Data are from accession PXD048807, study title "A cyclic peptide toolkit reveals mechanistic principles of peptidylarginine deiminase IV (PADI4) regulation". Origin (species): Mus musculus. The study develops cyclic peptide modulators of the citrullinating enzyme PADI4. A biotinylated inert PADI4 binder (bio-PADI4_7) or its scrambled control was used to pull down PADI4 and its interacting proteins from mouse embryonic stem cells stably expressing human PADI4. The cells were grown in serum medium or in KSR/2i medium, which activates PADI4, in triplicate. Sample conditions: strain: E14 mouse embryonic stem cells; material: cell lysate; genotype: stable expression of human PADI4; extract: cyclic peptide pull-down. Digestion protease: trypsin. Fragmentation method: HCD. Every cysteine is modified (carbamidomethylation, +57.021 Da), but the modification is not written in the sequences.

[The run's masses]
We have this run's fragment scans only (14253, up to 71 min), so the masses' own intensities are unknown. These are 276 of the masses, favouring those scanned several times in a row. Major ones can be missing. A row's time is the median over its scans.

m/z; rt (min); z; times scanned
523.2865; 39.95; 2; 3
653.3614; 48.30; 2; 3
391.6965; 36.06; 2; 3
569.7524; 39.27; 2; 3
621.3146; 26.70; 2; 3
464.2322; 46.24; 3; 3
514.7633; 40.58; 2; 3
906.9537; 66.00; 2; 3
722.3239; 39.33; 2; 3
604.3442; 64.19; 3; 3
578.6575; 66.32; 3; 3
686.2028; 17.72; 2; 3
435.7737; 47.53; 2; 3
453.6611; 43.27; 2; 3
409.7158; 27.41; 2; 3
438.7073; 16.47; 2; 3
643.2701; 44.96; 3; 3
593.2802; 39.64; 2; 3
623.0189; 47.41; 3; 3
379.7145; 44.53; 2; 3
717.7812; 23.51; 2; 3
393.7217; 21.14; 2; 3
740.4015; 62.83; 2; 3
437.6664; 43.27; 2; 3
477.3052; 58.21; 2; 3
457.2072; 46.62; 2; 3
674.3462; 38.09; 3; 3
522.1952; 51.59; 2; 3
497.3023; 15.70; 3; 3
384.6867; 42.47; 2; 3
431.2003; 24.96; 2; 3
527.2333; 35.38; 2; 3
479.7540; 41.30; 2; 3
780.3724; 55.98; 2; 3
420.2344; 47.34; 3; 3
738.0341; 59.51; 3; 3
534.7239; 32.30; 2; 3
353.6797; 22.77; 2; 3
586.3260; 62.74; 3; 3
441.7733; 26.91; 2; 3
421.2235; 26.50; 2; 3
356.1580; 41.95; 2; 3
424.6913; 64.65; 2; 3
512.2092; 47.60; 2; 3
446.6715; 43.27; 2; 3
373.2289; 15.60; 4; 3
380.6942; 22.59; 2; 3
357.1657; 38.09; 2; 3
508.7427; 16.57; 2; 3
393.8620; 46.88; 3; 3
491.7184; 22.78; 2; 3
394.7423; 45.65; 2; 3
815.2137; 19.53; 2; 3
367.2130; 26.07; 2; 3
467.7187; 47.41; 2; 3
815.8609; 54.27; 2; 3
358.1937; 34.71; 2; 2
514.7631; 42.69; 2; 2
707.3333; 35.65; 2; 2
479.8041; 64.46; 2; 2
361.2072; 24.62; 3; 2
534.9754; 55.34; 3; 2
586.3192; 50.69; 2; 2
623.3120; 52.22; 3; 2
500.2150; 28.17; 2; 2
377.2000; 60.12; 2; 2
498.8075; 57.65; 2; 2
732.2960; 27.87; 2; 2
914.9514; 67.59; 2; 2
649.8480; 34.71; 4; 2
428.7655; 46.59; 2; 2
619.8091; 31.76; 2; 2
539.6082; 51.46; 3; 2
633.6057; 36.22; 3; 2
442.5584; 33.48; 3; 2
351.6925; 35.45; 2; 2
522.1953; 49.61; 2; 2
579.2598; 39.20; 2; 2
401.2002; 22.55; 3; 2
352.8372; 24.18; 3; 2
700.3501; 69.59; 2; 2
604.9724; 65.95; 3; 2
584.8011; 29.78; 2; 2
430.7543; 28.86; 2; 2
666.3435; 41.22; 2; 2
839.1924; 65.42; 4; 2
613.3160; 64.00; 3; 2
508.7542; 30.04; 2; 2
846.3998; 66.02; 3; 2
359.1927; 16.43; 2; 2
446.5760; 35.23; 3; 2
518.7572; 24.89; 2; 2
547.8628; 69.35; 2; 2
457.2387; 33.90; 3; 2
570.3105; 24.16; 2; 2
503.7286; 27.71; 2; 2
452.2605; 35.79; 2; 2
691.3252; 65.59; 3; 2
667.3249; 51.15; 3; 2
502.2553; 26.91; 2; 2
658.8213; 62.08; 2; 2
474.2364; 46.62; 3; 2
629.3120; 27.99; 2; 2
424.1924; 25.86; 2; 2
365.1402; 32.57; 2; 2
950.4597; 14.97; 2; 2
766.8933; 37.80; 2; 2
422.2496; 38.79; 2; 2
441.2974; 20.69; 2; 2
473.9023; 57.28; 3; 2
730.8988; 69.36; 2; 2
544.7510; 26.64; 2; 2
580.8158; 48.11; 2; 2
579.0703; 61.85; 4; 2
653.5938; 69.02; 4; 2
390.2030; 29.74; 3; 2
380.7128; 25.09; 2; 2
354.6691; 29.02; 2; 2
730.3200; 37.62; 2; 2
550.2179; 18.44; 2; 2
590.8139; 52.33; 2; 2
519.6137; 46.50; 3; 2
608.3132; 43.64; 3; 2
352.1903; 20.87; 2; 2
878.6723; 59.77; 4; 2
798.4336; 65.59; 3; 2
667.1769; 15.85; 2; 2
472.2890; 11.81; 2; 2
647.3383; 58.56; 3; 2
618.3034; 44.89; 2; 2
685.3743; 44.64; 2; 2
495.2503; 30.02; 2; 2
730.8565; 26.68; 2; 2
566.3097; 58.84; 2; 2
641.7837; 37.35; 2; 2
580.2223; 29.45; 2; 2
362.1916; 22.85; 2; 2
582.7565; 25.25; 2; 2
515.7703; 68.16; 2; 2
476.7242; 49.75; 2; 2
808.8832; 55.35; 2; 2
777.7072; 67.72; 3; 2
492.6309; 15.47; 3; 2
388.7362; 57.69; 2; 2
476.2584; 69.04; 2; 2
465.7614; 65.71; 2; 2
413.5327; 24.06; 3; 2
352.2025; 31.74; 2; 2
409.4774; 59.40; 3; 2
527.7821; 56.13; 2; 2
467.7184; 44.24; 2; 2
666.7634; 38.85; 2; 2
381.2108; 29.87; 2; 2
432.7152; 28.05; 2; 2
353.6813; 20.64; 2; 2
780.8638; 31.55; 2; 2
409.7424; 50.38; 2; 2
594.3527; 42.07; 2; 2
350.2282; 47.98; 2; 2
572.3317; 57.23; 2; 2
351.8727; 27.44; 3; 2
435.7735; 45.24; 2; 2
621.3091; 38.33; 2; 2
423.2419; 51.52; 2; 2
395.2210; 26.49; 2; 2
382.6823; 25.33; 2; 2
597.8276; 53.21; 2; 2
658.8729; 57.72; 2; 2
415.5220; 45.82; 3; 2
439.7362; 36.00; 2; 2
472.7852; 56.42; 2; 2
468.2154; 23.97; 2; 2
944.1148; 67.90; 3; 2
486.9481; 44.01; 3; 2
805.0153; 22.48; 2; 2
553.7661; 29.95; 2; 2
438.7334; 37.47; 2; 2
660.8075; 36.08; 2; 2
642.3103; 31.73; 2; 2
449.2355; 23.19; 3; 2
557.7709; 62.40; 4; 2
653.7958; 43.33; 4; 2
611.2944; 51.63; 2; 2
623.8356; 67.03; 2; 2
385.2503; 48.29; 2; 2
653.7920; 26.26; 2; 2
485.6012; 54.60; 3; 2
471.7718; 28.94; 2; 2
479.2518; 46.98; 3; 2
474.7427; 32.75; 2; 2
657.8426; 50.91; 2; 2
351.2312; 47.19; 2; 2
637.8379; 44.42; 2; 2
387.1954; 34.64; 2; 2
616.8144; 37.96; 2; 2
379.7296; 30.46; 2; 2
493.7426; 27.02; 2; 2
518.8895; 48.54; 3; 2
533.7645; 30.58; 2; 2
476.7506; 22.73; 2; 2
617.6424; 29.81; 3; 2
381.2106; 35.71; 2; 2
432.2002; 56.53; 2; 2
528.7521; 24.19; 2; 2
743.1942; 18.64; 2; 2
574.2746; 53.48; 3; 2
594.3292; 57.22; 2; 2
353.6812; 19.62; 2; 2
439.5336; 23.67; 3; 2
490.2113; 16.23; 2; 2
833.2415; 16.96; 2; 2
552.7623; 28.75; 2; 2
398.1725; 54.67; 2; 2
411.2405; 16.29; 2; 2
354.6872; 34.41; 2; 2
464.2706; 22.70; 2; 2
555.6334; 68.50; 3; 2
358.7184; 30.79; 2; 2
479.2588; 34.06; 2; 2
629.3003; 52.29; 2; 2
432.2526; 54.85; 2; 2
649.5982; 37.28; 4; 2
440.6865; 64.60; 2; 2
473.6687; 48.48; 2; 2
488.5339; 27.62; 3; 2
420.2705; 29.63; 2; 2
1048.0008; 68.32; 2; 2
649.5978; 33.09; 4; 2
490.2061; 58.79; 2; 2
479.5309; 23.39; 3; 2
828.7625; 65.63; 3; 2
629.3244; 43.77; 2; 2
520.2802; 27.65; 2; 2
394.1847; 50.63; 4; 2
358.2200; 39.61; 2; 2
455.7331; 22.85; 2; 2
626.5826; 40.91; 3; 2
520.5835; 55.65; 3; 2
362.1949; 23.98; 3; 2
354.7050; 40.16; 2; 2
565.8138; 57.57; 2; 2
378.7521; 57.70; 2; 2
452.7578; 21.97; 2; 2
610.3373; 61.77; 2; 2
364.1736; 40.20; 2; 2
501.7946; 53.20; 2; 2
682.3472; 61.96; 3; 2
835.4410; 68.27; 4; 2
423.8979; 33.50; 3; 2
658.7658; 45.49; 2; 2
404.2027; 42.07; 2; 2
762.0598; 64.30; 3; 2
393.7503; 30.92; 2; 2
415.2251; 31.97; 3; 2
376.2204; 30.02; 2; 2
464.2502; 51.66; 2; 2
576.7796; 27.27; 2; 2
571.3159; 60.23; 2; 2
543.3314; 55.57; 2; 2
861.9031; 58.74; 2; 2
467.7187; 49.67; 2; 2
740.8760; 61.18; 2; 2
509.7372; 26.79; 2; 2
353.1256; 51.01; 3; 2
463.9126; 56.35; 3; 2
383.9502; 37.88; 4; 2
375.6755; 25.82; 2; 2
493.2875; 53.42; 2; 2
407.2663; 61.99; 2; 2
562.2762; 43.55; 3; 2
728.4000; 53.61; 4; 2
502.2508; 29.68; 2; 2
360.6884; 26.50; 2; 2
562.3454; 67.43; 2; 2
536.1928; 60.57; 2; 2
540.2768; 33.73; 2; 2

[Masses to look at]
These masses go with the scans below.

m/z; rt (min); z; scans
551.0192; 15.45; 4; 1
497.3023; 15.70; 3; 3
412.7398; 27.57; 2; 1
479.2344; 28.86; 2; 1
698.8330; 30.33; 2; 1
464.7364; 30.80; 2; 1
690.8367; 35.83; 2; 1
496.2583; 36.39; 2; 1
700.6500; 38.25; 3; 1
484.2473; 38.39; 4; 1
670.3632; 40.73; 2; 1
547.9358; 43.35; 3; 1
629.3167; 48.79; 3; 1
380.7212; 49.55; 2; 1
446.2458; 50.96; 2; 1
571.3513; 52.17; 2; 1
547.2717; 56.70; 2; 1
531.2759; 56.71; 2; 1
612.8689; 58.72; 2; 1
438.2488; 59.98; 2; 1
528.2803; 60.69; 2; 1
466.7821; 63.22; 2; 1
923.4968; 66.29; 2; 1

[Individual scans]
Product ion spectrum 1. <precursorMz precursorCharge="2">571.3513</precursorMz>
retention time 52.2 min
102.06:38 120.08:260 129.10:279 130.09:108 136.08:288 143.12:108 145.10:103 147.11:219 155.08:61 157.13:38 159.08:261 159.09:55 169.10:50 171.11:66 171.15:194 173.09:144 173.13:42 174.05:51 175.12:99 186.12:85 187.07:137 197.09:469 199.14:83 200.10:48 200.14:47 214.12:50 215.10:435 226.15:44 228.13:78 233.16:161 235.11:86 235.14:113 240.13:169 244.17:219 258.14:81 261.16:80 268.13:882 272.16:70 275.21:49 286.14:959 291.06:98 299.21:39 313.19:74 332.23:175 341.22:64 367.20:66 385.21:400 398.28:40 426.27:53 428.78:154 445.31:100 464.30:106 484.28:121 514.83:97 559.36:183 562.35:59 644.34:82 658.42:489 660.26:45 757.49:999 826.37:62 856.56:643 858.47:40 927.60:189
Best hit: (ac)-ATAVVVNIGKK (almost certain)
Peaks accounted for:
147.11  y1
275.21  y2
332.23  y3
445.31  y4
559.36  y5
658.42  y6
757.49  y7
856.56  y8
428.78  y8++
927.60  y9
464.30  y9++
514.83  y10++
215.10  b2
286.14  b3
385.21  b4
484.28  b5
129.10  y1-H2O
130.09  y1-NH3
197.09  b2-H2O
268.13  b3-H2O
367.20  b4-H2O
258.14  a3
562.35  parent-H2O++
143.12  internal AV-CO
145.10  internal TA-CO
155.08  internal TA-H2O
171.11  internal AV
171.15  internal VV-CO
173.09  internal TA
186.12  internal GK
199.14  internal VV
200.14  internal NI-CO
214.12  internal VN
228.13  internal NI
272.16  internal TAV
299.21  internal IGK
313.19  internal VVN
426.27  internal VVNI

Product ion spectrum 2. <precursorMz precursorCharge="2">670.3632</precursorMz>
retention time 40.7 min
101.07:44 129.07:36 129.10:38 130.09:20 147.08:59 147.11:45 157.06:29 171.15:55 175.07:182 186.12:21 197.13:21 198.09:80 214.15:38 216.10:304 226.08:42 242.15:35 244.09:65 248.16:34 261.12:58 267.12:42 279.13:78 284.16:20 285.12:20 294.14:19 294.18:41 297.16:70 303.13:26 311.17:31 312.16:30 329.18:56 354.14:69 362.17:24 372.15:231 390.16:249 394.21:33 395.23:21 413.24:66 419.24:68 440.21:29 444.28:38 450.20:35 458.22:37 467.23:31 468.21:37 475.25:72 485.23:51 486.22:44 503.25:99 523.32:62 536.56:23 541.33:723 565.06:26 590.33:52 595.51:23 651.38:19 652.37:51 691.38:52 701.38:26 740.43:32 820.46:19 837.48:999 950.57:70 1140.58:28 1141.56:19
Best hit: SSSQIPAQPPVTK (almost certain)
Peaks accounted for:
147.11  y1
248.16  y2
444.28  y4
541.33  y5
740.43  y7
837.48  y8
419.24  y8++
950.57  y9
175.07  b2
390.16  b4
503.25  b5
129.10  y1-H2O
130.09  y1-NH3
523.32  y5-H2O
651.38  y6-H2O
652.37  y6-NH3
820.46  y8-NH3
157.06  b2-H2O
244.09  b3-H2O
372.15  b4-H2O
485.23  b5-H2O
486.22  b5-NH3
147.08  a2
362.17  a4
475.25  a5
197.13  internal PV
198.09  internal SQ-H2O
214.15  internal QI-CO
216.10  internal SQ
242.15  internal QI
285.12  internal SSQ-H2O
294.18  internal PPV
297.16  internal PAQ
303.13  internal SSQ
311.17  internal SQI-H2O
329.18  internal SQI
394.21  internal PAQP
395.23  internal PPVT
590.33  internal PAQPPV
101.07  imm(Q)

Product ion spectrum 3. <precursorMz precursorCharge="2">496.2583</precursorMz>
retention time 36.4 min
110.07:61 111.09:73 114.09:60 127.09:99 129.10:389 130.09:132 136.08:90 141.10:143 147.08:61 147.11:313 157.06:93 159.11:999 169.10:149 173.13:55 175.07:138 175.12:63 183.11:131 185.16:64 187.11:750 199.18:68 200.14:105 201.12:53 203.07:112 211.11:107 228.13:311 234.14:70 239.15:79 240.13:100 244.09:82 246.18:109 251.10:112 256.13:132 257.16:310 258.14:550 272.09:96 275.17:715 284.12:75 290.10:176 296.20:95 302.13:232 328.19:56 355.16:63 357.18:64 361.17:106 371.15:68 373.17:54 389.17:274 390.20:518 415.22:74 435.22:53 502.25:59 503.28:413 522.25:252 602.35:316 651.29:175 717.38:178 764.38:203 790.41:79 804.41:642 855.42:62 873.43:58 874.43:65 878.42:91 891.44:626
Best hit: LNLESSNSK (highly likely)
Peaks accounted for:
147.11  y1
234.14  y2
435.22  y4
522.25  y5
651.29  y6
764.38  y7
878.42  y8
228.13  b2
129.10  y1-H2O
130.09  y1-NH3
211.11  b2-NH3
200.14  a2
Probably co-isolated: VSSDVIDQK (2+, m/z 495.76): b2 187.11, y2 275.17, b4 389.17, y3 390.20, y4 503.28, y5 602.35, y6 717.38, y7 804.41, y8 891.44

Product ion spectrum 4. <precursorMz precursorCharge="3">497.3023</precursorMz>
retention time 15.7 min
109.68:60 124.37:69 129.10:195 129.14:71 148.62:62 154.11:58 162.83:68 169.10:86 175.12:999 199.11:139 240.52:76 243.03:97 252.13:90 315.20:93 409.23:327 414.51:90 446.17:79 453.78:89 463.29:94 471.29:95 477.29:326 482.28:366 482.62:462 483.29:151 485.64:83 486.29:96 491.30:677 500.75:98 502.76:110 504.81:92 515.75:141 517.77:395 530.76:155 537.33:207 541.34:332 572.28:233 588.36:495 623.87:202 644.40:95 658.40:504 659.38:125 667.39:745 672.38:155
Best hit: no reliable match

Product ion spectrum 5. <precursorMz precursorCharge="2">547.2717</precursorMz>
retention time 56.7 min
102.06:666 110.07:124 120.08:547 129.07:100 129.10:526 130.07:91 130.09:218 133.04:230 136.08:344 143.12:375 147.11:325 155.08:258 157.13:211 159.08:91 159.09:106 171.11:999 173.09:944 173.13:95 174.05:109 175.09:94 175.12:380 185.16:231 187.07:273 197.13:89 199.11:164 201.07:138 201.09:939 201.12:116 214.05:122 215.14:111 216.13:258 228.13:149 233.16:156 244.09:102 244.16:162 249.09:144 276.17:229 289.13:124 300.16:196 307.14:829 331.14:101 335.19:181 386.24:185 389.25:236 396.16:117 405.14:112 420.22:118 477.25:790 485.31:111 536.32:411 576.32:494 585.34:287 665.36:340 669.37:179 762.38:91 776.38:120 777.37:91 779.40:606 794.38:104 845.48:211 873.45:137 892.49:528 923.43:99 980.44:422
Best hit: LGEW(diox)VGLCK (highly likely)
Peaks accounted for:
147.11  y1
307.14  y2
420.22  y3
477.25  y4
576.32  y5
794.38  y6
923.43  y7
980.44  y8
171.11  b2
129.10  y1-H2O
130.09  y1-NH3
289.13  y2-H2O
777.37  y6-NH3
143.12  a2
331.14  internal GLC
405.14  internal GEW(diox)
102.06  imm(E)
133.04  imm(C(cam))
159.09  imm(W)

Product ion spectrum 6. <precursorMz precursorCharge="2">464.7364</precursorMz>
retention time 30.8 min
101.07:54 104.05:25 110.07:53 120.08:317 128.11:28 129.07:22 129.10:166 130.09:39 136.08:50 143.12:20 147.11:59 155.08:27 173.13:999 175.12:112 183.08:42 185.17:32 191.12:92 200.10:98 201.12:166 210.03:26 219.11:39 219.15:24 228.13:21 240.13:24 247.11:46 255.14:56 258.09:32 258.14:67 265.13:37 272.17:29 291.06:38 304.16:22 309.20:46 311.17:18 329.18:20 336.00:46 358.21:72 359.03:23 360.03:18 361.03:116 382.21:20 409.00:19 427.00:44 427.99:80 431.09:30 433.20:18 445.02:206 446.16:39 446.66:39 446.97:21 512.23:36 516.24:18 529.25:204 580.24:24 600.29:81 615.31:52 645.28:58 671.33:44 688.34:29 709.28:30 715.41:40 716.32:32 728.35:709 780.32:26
Best hit: TVGAAPCPR (almost certain)
Peaks accounted for:
175.12  y1
272.17  y2
529.25  y4
265.13  y4++
600.29  y5
671.33  y6
728.35  y7
201.12  b2
258.14  b3
329.18  b4
255.14  y2-NH3
512.23  y4-NH3
240.13  b3-H2O
311.17  b4-H2O
382.21  b5-H2O
173.13  a2
101.07  internal GA-CO
129.07  internal GA
200.10  internal GAA
228.13  internal VGA
258.09  internal PC

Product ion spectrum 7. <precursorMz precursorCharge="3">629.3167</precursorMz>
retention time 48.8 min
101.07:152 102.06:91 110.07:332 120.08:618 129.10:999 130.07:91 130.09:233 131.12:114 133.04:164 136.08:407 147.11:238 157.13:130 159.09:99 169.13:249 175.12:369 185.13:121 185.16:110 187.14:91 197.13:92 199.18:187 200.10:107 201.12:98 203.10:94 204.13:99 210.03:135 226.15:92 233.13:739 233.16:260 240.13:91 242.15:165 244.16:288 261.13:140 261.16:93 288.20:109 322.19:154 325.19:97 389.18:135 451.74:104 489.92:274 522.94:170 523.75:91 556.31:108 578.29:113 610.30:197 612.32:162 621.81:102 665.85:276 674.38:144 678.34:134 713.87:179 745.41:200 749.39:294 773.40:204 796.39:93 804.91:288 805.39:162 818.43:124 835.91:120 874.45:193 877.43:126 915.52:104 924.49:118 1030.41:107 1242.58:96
Best hit: M(ox)LQAALSGSHEASGEILR (almost certain)
Peaks accounted for:
175.12  y1
288.20  y2
674.38  y6
745.41  y7
874.45  y8
578.29  y11++
1242.58  y12
621.81  y12++
678.34  y13++
713.87  y14++
749.39  y15++
261.13  b2
389.18  b3
804.91  y16-NH3++
197.13  b2-CH4SO
325.19  b3-CH4SO
233.13  a2
101.07  imm(Q)
102.06  imm(E)
110.07  imm(H)

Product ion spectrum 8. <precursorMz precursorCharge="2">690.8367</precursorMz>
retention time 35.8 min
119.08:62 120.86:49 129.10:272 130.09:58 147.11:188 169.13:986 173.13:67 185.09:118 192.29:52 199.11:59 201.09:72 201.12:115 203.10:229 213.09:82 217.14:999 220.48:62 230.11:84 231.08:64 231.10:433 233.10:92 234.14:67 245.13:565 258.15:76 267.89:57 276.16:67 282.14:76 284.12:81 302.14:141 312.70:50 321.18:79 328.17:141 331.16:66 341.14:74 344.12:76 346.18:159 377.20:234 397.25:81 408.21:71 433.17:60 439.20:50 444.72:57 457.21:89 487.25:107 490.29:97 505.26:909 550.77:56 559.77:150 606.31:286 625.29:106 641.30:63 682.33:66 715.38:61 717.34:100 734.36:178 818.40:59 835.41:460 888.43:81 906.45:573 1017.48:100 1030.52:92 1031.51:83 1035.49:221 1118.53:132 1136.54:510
Best hit: LMTEATQTPSSSK (almost certain)
Peaks accounted for:
147.11  y1
234.14  y2
321.18  y3
408.21  y4
505.26  y5
606.31  y6
734.36  y7
835.41  y8
906.45  y9
1035.49  y10
1136.54  y11
245.13  b2
346.18  b3
129.10  y1-H2O
130.09  y1-NH3
487.25  y5-H2O
717.34  y7-NH3
888.43  y9-H2O
444.72  y9-H2O++
1017.48  y10-H2O
1118.53  y11-H2O
559.77  y11-H2O++
625.29  y12-H2O++
328.17  b3-H2O
457.21  b4-H2O
217.14  a2
185.09  internal PS
199.11  internal TP
201.09  internal EA
203.10  internal TE-CO
213.09  internal TE-H2O
230.11  internal TQ
231.10  internal TE
233.10  internal MT
284.12  internal TEA-H2O
302.14  internal TEA
331.16  internal TQT
433.17  internal MTEA

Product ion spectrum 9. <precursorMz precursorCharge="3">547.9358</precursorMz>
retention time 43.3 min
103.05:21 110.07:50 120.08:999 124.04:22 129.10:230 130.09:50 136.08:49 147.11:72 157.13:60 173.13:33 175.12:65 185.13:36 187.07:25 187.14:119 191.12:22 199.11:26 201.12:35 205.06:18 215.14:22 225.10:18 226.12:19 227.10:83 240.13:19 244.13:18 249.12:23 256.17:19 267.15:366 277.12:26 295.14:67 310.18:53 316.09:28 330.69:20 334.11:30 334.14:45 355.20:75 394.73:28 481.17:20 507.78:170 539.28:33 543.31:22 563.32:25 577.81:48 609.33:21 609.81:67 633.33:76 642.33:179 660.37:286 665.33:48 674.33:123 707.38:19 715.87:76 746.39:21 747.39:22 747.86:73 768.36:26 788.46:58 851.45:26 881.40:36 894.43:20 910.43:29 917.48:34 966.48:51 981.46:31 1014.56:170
Best hit: FFEGM(ox)PEKPSTTVR (almost certain)
Peaks accounted for:
175.12  y1
563.32  y5
660.37  y6
330.69  y6++
788.46  y7
394.73  y7++
1014.56  y9
507.78  y9++
609.81  y11++
674.33  y12++
747.86  y13++
295.14  b2
577.81  y11-CH4SO++
642.33  y12-CH4SO++
665.33  y12-H2O++
715.87  y13-CH4SO++
267.15  a2
173.13  internal TV-CO
187.07  internal EG
199.11  internal PE-CO
201.12  internal TV
205.06  internal GM(ox)
227.10  internal PE
249.12  internal FE-CO
277.12  internal FE
316.09  internal EGM(ox)-H2O
334.11  internal EGM(ox)
334.14  internal FEG
355.20  internal PEK
539.28  internal PEKPS
120.08  imm(F)

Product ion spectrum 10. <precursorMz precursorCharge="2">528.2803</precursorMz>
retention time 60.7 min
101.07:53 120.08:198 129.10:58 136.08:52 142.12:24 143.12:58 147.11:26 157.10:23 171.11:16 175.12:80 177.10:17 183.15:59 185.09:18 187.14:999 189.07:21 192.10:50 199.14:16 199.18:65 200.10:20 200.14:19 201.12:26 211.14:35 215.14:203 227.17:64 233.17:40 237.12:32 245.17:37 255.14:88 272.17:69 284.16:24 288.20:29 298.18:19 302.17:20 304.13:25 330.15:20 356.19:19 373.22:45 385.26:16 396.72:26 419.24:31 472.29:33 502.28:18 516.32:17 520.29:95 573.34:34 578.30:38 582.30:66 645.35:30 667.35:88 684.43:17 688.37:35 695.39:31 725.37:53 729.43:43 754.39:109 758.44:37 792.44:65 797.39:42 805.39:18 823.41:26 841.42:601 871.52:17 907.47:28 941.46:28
Best hit: TLSSFFTPR (almost certain)
Peaks accounted for:
175.12  y1
272.17  y2
373.22  y3
520.29  y4
667.35  y5
754.39  y6
841.42  y7
215.14  b2
302.17  b3
255.14  y2-NH3
356.19  y3-NH3
502.28  y4-H2O
823.41  y7-H2O
284.16  b3-H2O
187.14  a2
201.12  internal LS
120.08  imm(F)

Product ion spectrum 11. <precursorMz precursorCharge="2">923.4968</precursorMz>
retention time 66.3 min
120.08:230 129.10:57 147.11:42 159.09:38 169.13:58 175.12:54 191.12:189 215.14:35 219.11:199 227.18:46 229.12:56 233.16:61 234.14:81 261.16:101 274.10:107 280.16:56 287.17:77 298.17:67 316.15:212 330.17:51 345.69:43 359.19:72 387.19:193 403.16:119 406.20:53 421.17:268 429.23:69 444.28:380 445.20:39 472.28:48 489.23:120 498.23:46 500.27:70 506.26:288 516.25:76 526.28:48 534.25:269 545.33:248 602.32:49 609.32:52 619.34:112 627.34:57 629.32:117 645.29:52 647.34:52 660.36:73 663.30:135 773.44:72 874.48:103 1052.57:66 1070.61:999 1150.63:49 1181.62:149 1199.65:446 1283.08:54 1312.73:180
Best hit: FASDLIEPVTLDTPLSK (almost certain)
Peaks accounted for:
147.11  y1
234.14  y2
444.28  y4
545.33  y5
660.36  y6
773.44  y7
874.48  y8
1070.61  y10
1199.65  y11
1312.73  y12
219.11  b2
421.17  b4
534.25  b5
647.34  b6
129.10  y1-H2O
429.23  y8-NH3++
403.16  b4-H2O
516.25  b5-H2O
191.12  a2
506.26  a5
619.34  a6
215.14  internal TL
229.12  internal DL
274.10  internal ASD
298.17  internal PVT
316.15  internal SDL
330.17  internal TLD
387.19  internal ASDL
526.28  internal PVTLD
627.34  internal PVTLDT
120.08  imm(F)

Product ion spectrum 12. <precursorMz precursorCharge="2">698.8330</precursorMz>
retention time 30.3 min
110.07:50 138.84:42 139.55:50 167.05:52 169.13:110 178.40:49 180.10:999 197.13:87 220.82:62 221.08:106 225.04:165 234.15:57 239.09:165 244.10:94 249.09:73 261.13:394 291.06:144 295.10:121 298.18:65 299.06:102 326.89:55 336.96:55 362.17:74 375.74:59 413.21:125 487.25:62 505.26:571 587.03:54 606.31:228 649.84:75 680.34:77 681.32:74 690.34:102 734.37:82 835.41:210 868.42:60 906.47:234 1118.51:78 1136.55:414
Compared with scan 8, this peptide measures about 15.99 Da heavier. Recurring here: scan 8's y2, y5, y6, y7, y8 and y11. Shifted by that mass: scan 8's b2 to 261.13, b3 to 362.17.
Best hit: LM(ox)TEATQTPSSSK (almost certain)
Peaks accounted for:
234.15  y2
505.26  y5
606.31  y6
734.37  y7
835.41  y8
1136.55  y11
261.13  b2
362.17  b3
487.25  y5-H2O
197.13  b2-CH4SO
298.18  b3-CH4SO
249.09  internal M(ox)T

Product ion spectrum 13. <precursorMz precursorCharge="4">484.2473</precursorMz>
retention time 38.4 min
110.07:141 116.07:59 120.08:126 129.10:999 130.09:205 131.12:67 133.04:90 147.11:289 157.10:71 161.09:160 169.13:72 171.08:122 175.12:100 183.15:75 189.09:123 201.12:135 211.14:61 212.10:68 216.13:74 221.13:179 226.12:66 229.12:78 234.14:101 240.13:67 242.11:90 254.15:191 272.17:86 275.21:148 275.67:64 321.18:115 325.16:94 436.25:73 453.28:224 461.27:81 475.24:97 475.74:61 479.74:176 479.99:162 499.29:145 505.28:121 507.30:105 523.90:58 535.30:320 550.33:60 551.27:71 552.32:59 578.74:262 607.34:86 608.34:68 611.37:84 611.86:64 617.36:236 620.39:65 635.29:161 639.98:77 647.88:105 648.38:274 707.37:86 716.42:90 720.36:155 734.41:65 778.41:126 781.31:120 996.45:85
Best hit: QGRPIILCSKDDTESSK (almost certain)
Peaks accounted for:
147.11  y1
234.14  y2
321.18  y3
161.09  y3++
551.27  y5
781.31  y7
996.45  y9
578.74  y10++
635.29  y11++
552.32  b5
129.10  y1-H2O
130.09  y1-NH3
216.13  y2-H2O
325.16  b3-NH3
535.30  b5-NH3
648.38  b6-NH3
479.74  parent-H2O++++
479.99  parent-NH3++++
133.04  imm(C(cam))
Probably co-isolated: KNPLPPSVGVADKK (3+, m/z 483.95): y2 275.21, b4 453.28, y4 461.27, b5 550.33, y6 617.36, b7 734.41

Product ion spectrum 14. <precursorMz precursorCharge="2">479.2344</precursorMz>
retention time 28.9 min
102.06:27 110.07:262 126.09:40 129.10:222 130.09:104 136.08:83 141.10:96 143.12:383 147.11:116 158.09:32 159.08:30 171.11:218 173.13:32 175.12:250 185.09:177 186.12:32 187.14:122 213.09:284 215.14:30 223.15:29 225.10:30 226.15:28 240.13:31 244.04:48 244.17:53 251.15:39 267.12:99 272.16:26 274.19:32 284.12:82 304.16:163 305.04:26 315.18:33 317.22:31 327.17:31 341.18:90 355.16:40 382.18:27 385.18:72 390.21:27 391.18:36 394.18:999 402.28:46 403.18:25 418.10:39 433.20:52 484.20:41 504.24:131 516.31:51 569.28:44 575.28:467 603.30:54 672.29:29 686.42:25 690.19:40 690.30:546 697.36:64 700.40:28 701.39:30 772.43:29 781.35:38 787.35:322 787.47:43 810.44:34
Best hit: VAPDAAEER (almost certain)
Peaks accounted for:
175.12  y1
304.16  y2
433.20  y3
504.24  y4
575.28  y5
690.30  y6
787.35  y7
394.18  y7++
171.11  b2
158.09  y1-NH3
672.29  y6-H2O
385.18  y7-H2O++
143.12  a2
185.09  internal PD-CO
213.09  internal PD
355.16  internal APDA
102.06  imm(E)

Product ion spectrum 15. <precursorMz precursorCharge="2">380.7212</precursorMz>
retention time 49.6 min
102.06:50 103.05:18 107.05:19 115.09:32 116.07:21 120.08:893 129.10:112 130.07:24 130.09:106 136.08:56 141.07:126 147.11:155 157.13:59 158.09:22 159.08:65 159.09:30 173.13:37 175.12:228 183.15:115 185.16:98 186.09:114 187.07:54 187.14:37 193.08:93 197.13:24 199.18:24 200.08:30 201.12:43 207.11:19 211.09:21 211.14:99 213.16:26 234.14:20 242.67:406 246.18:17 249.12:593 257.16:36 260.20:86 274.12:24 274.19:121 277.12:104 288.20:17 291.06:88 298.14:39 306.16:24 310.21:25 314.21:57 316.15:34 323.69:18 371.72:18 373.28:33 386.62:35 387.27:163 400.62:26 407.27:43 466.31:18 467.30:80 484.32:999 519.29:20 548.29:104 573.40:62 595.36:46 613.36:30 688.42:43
Best hit: no reliable match

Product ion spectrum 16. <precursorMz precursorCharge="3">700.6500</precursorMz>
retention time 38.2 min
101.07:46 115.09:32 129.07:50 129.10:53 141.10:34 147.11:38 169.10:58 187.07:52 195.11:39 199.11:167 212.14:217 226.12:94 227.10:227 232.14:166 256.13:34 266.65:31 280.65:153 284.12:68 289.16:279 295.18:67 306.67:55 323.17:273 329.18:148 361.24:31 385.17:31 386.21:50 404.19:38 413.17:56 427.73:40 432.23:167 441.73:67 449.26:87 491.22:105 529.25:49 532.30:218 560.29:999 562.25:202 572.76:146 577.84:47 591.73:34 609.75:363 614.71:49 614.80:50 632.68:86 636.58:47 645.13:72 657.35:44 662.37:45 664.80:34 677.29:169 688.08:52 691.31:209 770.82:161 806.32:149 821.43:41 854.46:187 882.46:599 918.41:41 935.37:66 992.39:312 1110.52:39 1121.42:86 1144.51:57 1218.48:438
Best hit: RFQQPPQPEGEEDASDGGR (almost certain)
Peaks accounted for:
232.14  y2
289.16  y3
404.19  y4
491.22  y5
562.25  y6
677.29  y7
806.32  y8
935.37  y9
992.39  y10
1121.42  y11
1218.48  y12
609.75  y12++
770.82  y15++
432.23  b3
560.29  b4
280.65  b4++
657.35  b5
329.18  b5++
882.46  b7
441.73  b7++
532.30  a4
854.46  a7
187.07  internal EG
195.11  internal PP
199.11  internal PE-CO
226.12  internal QP
227.10  internal PE
284.12  internal PEG
323.17  internal QPP
413.17  internal PEGE
101.07  imm(Q)

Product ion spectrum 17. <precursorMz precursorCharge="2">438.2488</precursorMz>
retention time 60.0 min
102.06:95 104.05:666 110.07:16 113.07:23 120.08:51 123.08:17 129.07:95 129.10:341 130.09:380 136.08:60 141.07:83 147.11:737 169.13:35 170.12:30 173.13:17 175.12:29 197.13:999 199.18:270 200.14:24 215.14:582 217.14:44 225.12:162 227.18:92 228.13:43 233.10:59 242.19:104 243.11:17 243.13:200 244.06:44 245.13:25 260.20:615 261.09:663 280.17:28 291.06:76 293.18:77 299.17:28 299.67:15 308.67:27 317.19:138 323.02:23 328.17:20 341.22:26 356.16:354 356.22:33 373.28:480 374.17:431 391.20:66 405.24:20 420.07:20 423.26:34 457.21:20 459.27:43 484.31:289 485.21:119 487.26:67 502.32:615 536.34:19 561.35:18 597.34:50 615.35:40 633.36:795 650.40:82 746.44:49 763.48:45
Best hit: ELMELLK (almost certain)
Peaks accounted for:
147.11  y1
260.20  y2
373.28  y3
502.32  y4
633.36  y5
317.19  y5++
243.13  b2
374.17  b3
129.10  y1-H2O
130.09  y1-NH3
242.19  y2-H2O
484.31  y4-H2O
615.35  y5-H2O
308.67  y5-NH3++
225.12  b2-H2O
356.16  b3-H2O
485.21  b4-H2O
102.06  a1
215.14  a2
199.18  internal LL-CO
217.14  internal LM-CO
227.18  internal LL
233.10  internal ME-CO
245.13  internal LM
261.09  internal ME
356.22  internal ELL
487.26  internal LMEL
104.05  imm(M)

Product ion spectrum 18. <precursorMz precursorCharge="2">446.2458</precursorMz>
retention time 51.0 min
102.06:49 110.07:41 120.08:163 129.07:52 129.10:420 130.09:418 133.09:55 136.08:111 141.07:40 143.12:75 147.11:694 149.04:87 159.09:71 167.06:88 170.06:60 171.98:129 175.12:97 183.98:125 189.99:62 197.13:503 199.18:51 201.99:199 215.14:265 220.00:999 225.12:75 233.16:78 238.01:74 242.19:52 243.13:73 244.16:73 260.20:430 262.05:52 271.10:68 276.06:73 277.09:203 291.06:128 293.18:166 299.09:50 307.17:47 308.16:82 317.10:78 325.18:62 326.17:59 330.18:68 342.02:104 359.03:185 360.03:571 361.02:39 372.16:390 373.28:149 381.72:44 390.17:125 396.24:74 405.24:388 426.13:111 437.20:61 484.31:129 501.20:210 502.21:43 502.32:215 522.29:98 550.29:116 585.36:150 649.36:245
Relative to scan 17, the neutral mass is about 15.99 Da heavier. Recurring here: scan 17's b2, y1, y2, y3 and y4. Shifted by that mass, divided by the ion's charge: scan 17's b3 to 390.17, y5 to 649.36, y5++ to 325.18.
Best hit: ELM(ox)ELLK (almost certain)
Peaks accounted for:
147.11  y1
260.20  y2
373.28  y3
502.32  y4
649.36  y5
325.18  y5++
381.72  y6++
243.13  b2
390.17  b3
129.10  y1-H2O
130.09  y1-NH3
242.19  y2-H2O
484.31  y4-H2O
585.36  y5-CH4SO
293.18  y5-CH4SO++
225.12  b2-H2O
326.17  b3-CH4SO
372.16  b3-H2O
501.20  b4-H2O
102.06  a1
215.14  a2

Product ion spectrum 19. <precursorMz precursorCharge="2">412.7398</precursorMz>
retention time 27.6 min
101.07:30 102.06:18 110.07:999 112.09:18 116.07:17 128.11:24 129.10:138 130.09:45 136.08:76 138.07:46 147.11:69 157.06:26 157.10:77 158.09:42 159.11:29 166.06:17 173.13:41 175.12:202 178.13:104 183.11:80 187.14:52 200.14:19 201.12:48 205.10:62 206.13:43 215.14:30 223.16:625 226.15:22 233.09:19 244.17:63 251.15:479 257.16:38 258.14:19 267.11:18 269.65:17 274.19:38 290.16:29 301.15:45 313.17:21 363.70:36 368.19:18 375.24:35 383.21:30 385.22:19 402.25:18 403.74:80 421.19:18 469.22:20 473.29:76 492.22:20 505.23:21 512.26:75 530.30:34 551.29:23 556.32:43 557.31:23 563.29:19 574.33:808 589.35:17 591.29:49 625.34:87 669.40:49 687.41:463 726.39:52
Best hit: HLTAQVR (almost certain)
Peaks accounted for:
175.12  y1
274.19  y2
402.25  y3
473.29  y4
574.33  y5
687.41  y6
251.15  b2
551.29  b5
158.09  y1-NH3
257.16  y2-NH3
385.22  y3-NH3
556.32  y5-H2O
669.40  y6-H2O
223.16  a2
403.74  parent-H2O++
187.14  internal LT-CO
215.14  internal LT
101.07  imm(Q)
110.07  imm(H)
112.09  imm(R-NH3)

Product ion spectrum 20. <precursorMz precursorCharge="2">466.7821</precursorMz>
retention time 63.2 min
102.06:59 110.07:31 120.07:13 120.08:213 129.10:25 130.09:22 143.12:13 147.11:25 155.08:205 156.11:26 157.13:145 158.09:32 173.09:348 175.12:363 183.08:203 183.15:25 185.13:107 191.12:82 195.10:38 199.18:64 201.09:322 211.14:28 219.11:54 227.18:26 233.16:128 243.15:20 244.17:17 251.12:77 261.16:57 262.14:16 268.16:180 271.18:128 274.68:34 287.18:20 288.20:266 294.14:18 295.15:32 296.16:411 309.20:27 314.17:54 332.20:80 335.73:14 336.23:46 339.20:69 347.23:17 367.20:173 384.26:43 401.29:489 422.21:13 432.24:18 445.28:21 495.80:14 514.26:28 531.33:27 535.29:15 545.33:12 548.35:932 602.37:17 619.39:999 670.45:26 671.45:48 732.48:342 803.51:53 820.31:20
Best hit: EALAFIIR (almost certain)
Peaks accounted for:
175.12  y1
288.20  y2
401.29  y3
548.35  y4
274.68  y4++
619.39  y5
732.48  y6
803.51  y7
201.09  b2
314.17  b3
158.09  y1-NH3
271.18  y2-NH3
384.26  y3-NH3
531.33  y4-NH3
602.37  y5-NH3
183.08  b2-H2O
296.16  b3-H2O
367.20  b4-H2O
514.26  b5-H2O
102.06  a1
173.09  a2
157.13  internal AL-CO
185.13  internal AL
191.12  internal AF-CO
199.18  internal II-CO
219.11  internal AF
227.18  internal II
233.16  internal FI-CO
261.16  internal FI
332.20  internal LAF
445.28  internal LAFI
120.08  imm(F)

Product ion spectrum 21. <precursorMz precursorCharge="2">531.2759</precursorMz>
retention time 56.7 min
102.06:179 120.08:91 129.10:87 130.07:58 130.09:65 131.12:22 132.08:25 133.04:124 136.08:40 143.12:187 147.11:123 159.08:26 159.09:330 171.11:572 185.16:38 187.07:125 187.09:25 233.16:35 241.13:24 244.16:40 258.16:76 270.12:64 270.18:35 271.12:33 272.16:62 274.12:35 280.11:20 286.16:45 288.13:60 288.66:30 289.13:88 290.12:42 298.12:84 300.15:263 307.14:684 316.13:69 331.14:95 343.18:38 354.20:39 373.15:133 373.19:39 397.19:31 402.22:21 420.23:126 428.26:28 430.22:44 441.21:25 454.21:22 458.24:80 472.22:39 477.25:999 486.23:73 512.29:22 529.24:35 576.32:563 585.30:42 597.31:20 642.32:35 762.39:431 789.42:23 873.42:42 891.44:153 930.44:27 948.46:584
Relative to scan 5, the neutral mass is about 31.99 Da lighter. Shared peaks include that scan's b2, y1, y2, y3, y4 and y5. Shifted by that mass: that scan's y6 to 762.39, y7 to 891.44, y8 to 948.46.
Best hit: LGEWVGLCK (almost certain)
Peaks accounted for:
147.11  y1
307.14  y2
420.23  y3
477.25  y4
576.32  y5
288.66  y5++
762.39  y6
891.44  y7
948.46  y8
171.11  b2
300.15  b3
486.23  b4
585.30  b5
642.32  b6
129.10  y1-H2O
130.09  y1-NH3
289.13  y2-H2O
290.12  y2-NH3
402.22  y3-H2O
373.19  y6-NH3++
873.42  y7-H2O
143.12  a2
272.16  a3
458.24  a4
159.08  internal GE-CO
187.07  internal GE
258.16  internal WV-CO
270.18  internal VGL
274.12  internal LC
286.16  internal WV
288.13  internal EW-CO
298.12  internal EW-H2O
316.13  internal EW
331.14  internal GLC
343.18  internal WVG
373.15  internal GEW
472.22  internal GEWV
102.06  imm(E)
133.04  imm(C(cam))
159.09  imm(W)

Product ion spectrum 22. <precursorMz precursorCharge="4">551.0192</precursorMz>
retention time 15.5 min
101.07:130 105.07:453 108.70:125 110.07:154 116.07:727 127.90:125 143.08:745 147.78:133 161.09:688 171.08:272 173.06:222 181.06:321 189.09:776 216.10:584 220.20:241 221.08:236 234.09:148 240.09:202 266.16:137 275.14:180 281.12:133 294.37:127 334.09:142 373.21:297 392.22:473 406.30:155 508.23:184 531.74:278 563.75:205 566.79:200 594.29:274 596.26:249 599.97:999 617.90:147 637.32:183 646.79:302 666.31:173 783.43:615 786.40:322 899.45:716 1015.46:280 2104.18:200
Best hit: STSQPESSHKPHDPQGKPEK (highly likely)
Peaks accounted for:
373.21  y3
783.43  y7
392.22  y7++
566.79  y10++
786.40  y14++
899.45  y16++
599.97  y16+++
189.09  b2
171.08  b2-H2O
161.09  a2
216.10  internal SQ
266.16  internal HK
101.07  imm(Q)
110.07  imm(H)

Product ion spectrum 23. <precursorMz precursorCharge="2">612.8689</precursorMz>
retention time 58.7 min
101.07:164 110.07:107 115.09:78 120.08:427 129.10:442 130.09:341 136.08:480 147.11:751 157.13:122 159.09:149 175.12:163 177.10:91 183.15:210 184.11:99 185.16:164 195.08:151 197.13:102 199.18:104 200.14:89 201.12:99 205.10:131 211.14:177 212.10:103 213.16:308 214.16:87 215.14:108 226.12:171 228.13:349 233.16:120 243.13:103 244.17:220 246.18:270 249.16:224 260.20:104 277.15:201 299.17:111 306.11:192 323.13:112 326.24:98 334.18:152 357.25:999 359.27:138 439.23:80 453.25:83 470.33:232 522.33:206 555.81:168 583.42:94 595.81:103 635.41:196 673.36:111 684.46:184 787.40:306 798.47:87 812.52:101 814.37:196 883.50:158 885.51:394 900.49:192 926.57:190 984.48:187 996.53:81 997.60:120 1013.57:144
Best hit: GGLANQTLLPLK (almost certain)
Peaks accounted for:
147.11  y1
260.20  y2
357.25  y3
470.33  y4
583.42  y5
684.46  y6
812.52  y7
926.57  y8
997.60  y9
228.13  b3
299.17  b4
129.10  y1-H2O
130.09  y1-NH3
200.14  a3
101.07  imm(Q)

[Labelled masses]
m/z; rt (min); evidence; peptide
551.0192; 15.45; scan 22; STSQPESSHKPHDPQGKPEK
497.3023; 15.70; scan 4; not assigned
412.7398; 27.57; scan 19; HLTAQVR
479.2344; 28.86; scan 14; VAPDAAEER
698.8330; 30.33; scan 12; LM(ox)TEATQTPSSSK
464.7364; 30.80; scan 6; TVGAAPCPR
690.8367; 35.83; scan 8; LMTEATQTPSSSK
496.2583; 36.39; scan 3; LNLESSNSK
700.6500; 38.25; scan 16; RFQQPPQPEGEEDASDGGR
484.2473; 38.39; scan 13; QGRPIILCSKDDTESSK
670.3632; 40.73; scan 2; SSSQIPAQPPVTK
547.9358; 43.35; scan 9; FFEGM(ox)PEKPSTTVR
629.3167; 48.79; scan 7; M(ox)LQAALSGSHEASGEILR
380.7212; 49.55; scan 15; not assigned
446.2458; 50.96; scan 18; ELM(ox)ELLK
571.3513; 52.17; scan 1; (ac)-ATAVVVNIGKK
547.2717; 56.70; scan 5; LGEW(diox)VGLCK
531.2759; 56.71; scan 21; LGEWVGLCK
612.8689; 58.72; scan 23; GGLANQTLLPLK
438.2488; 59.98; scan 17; ELMELLK
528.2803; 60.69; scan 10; TLSSFFTPR
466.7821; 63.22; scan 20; EALAFIIR
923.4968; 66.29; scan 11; FASDLIEPVTLDTPLSK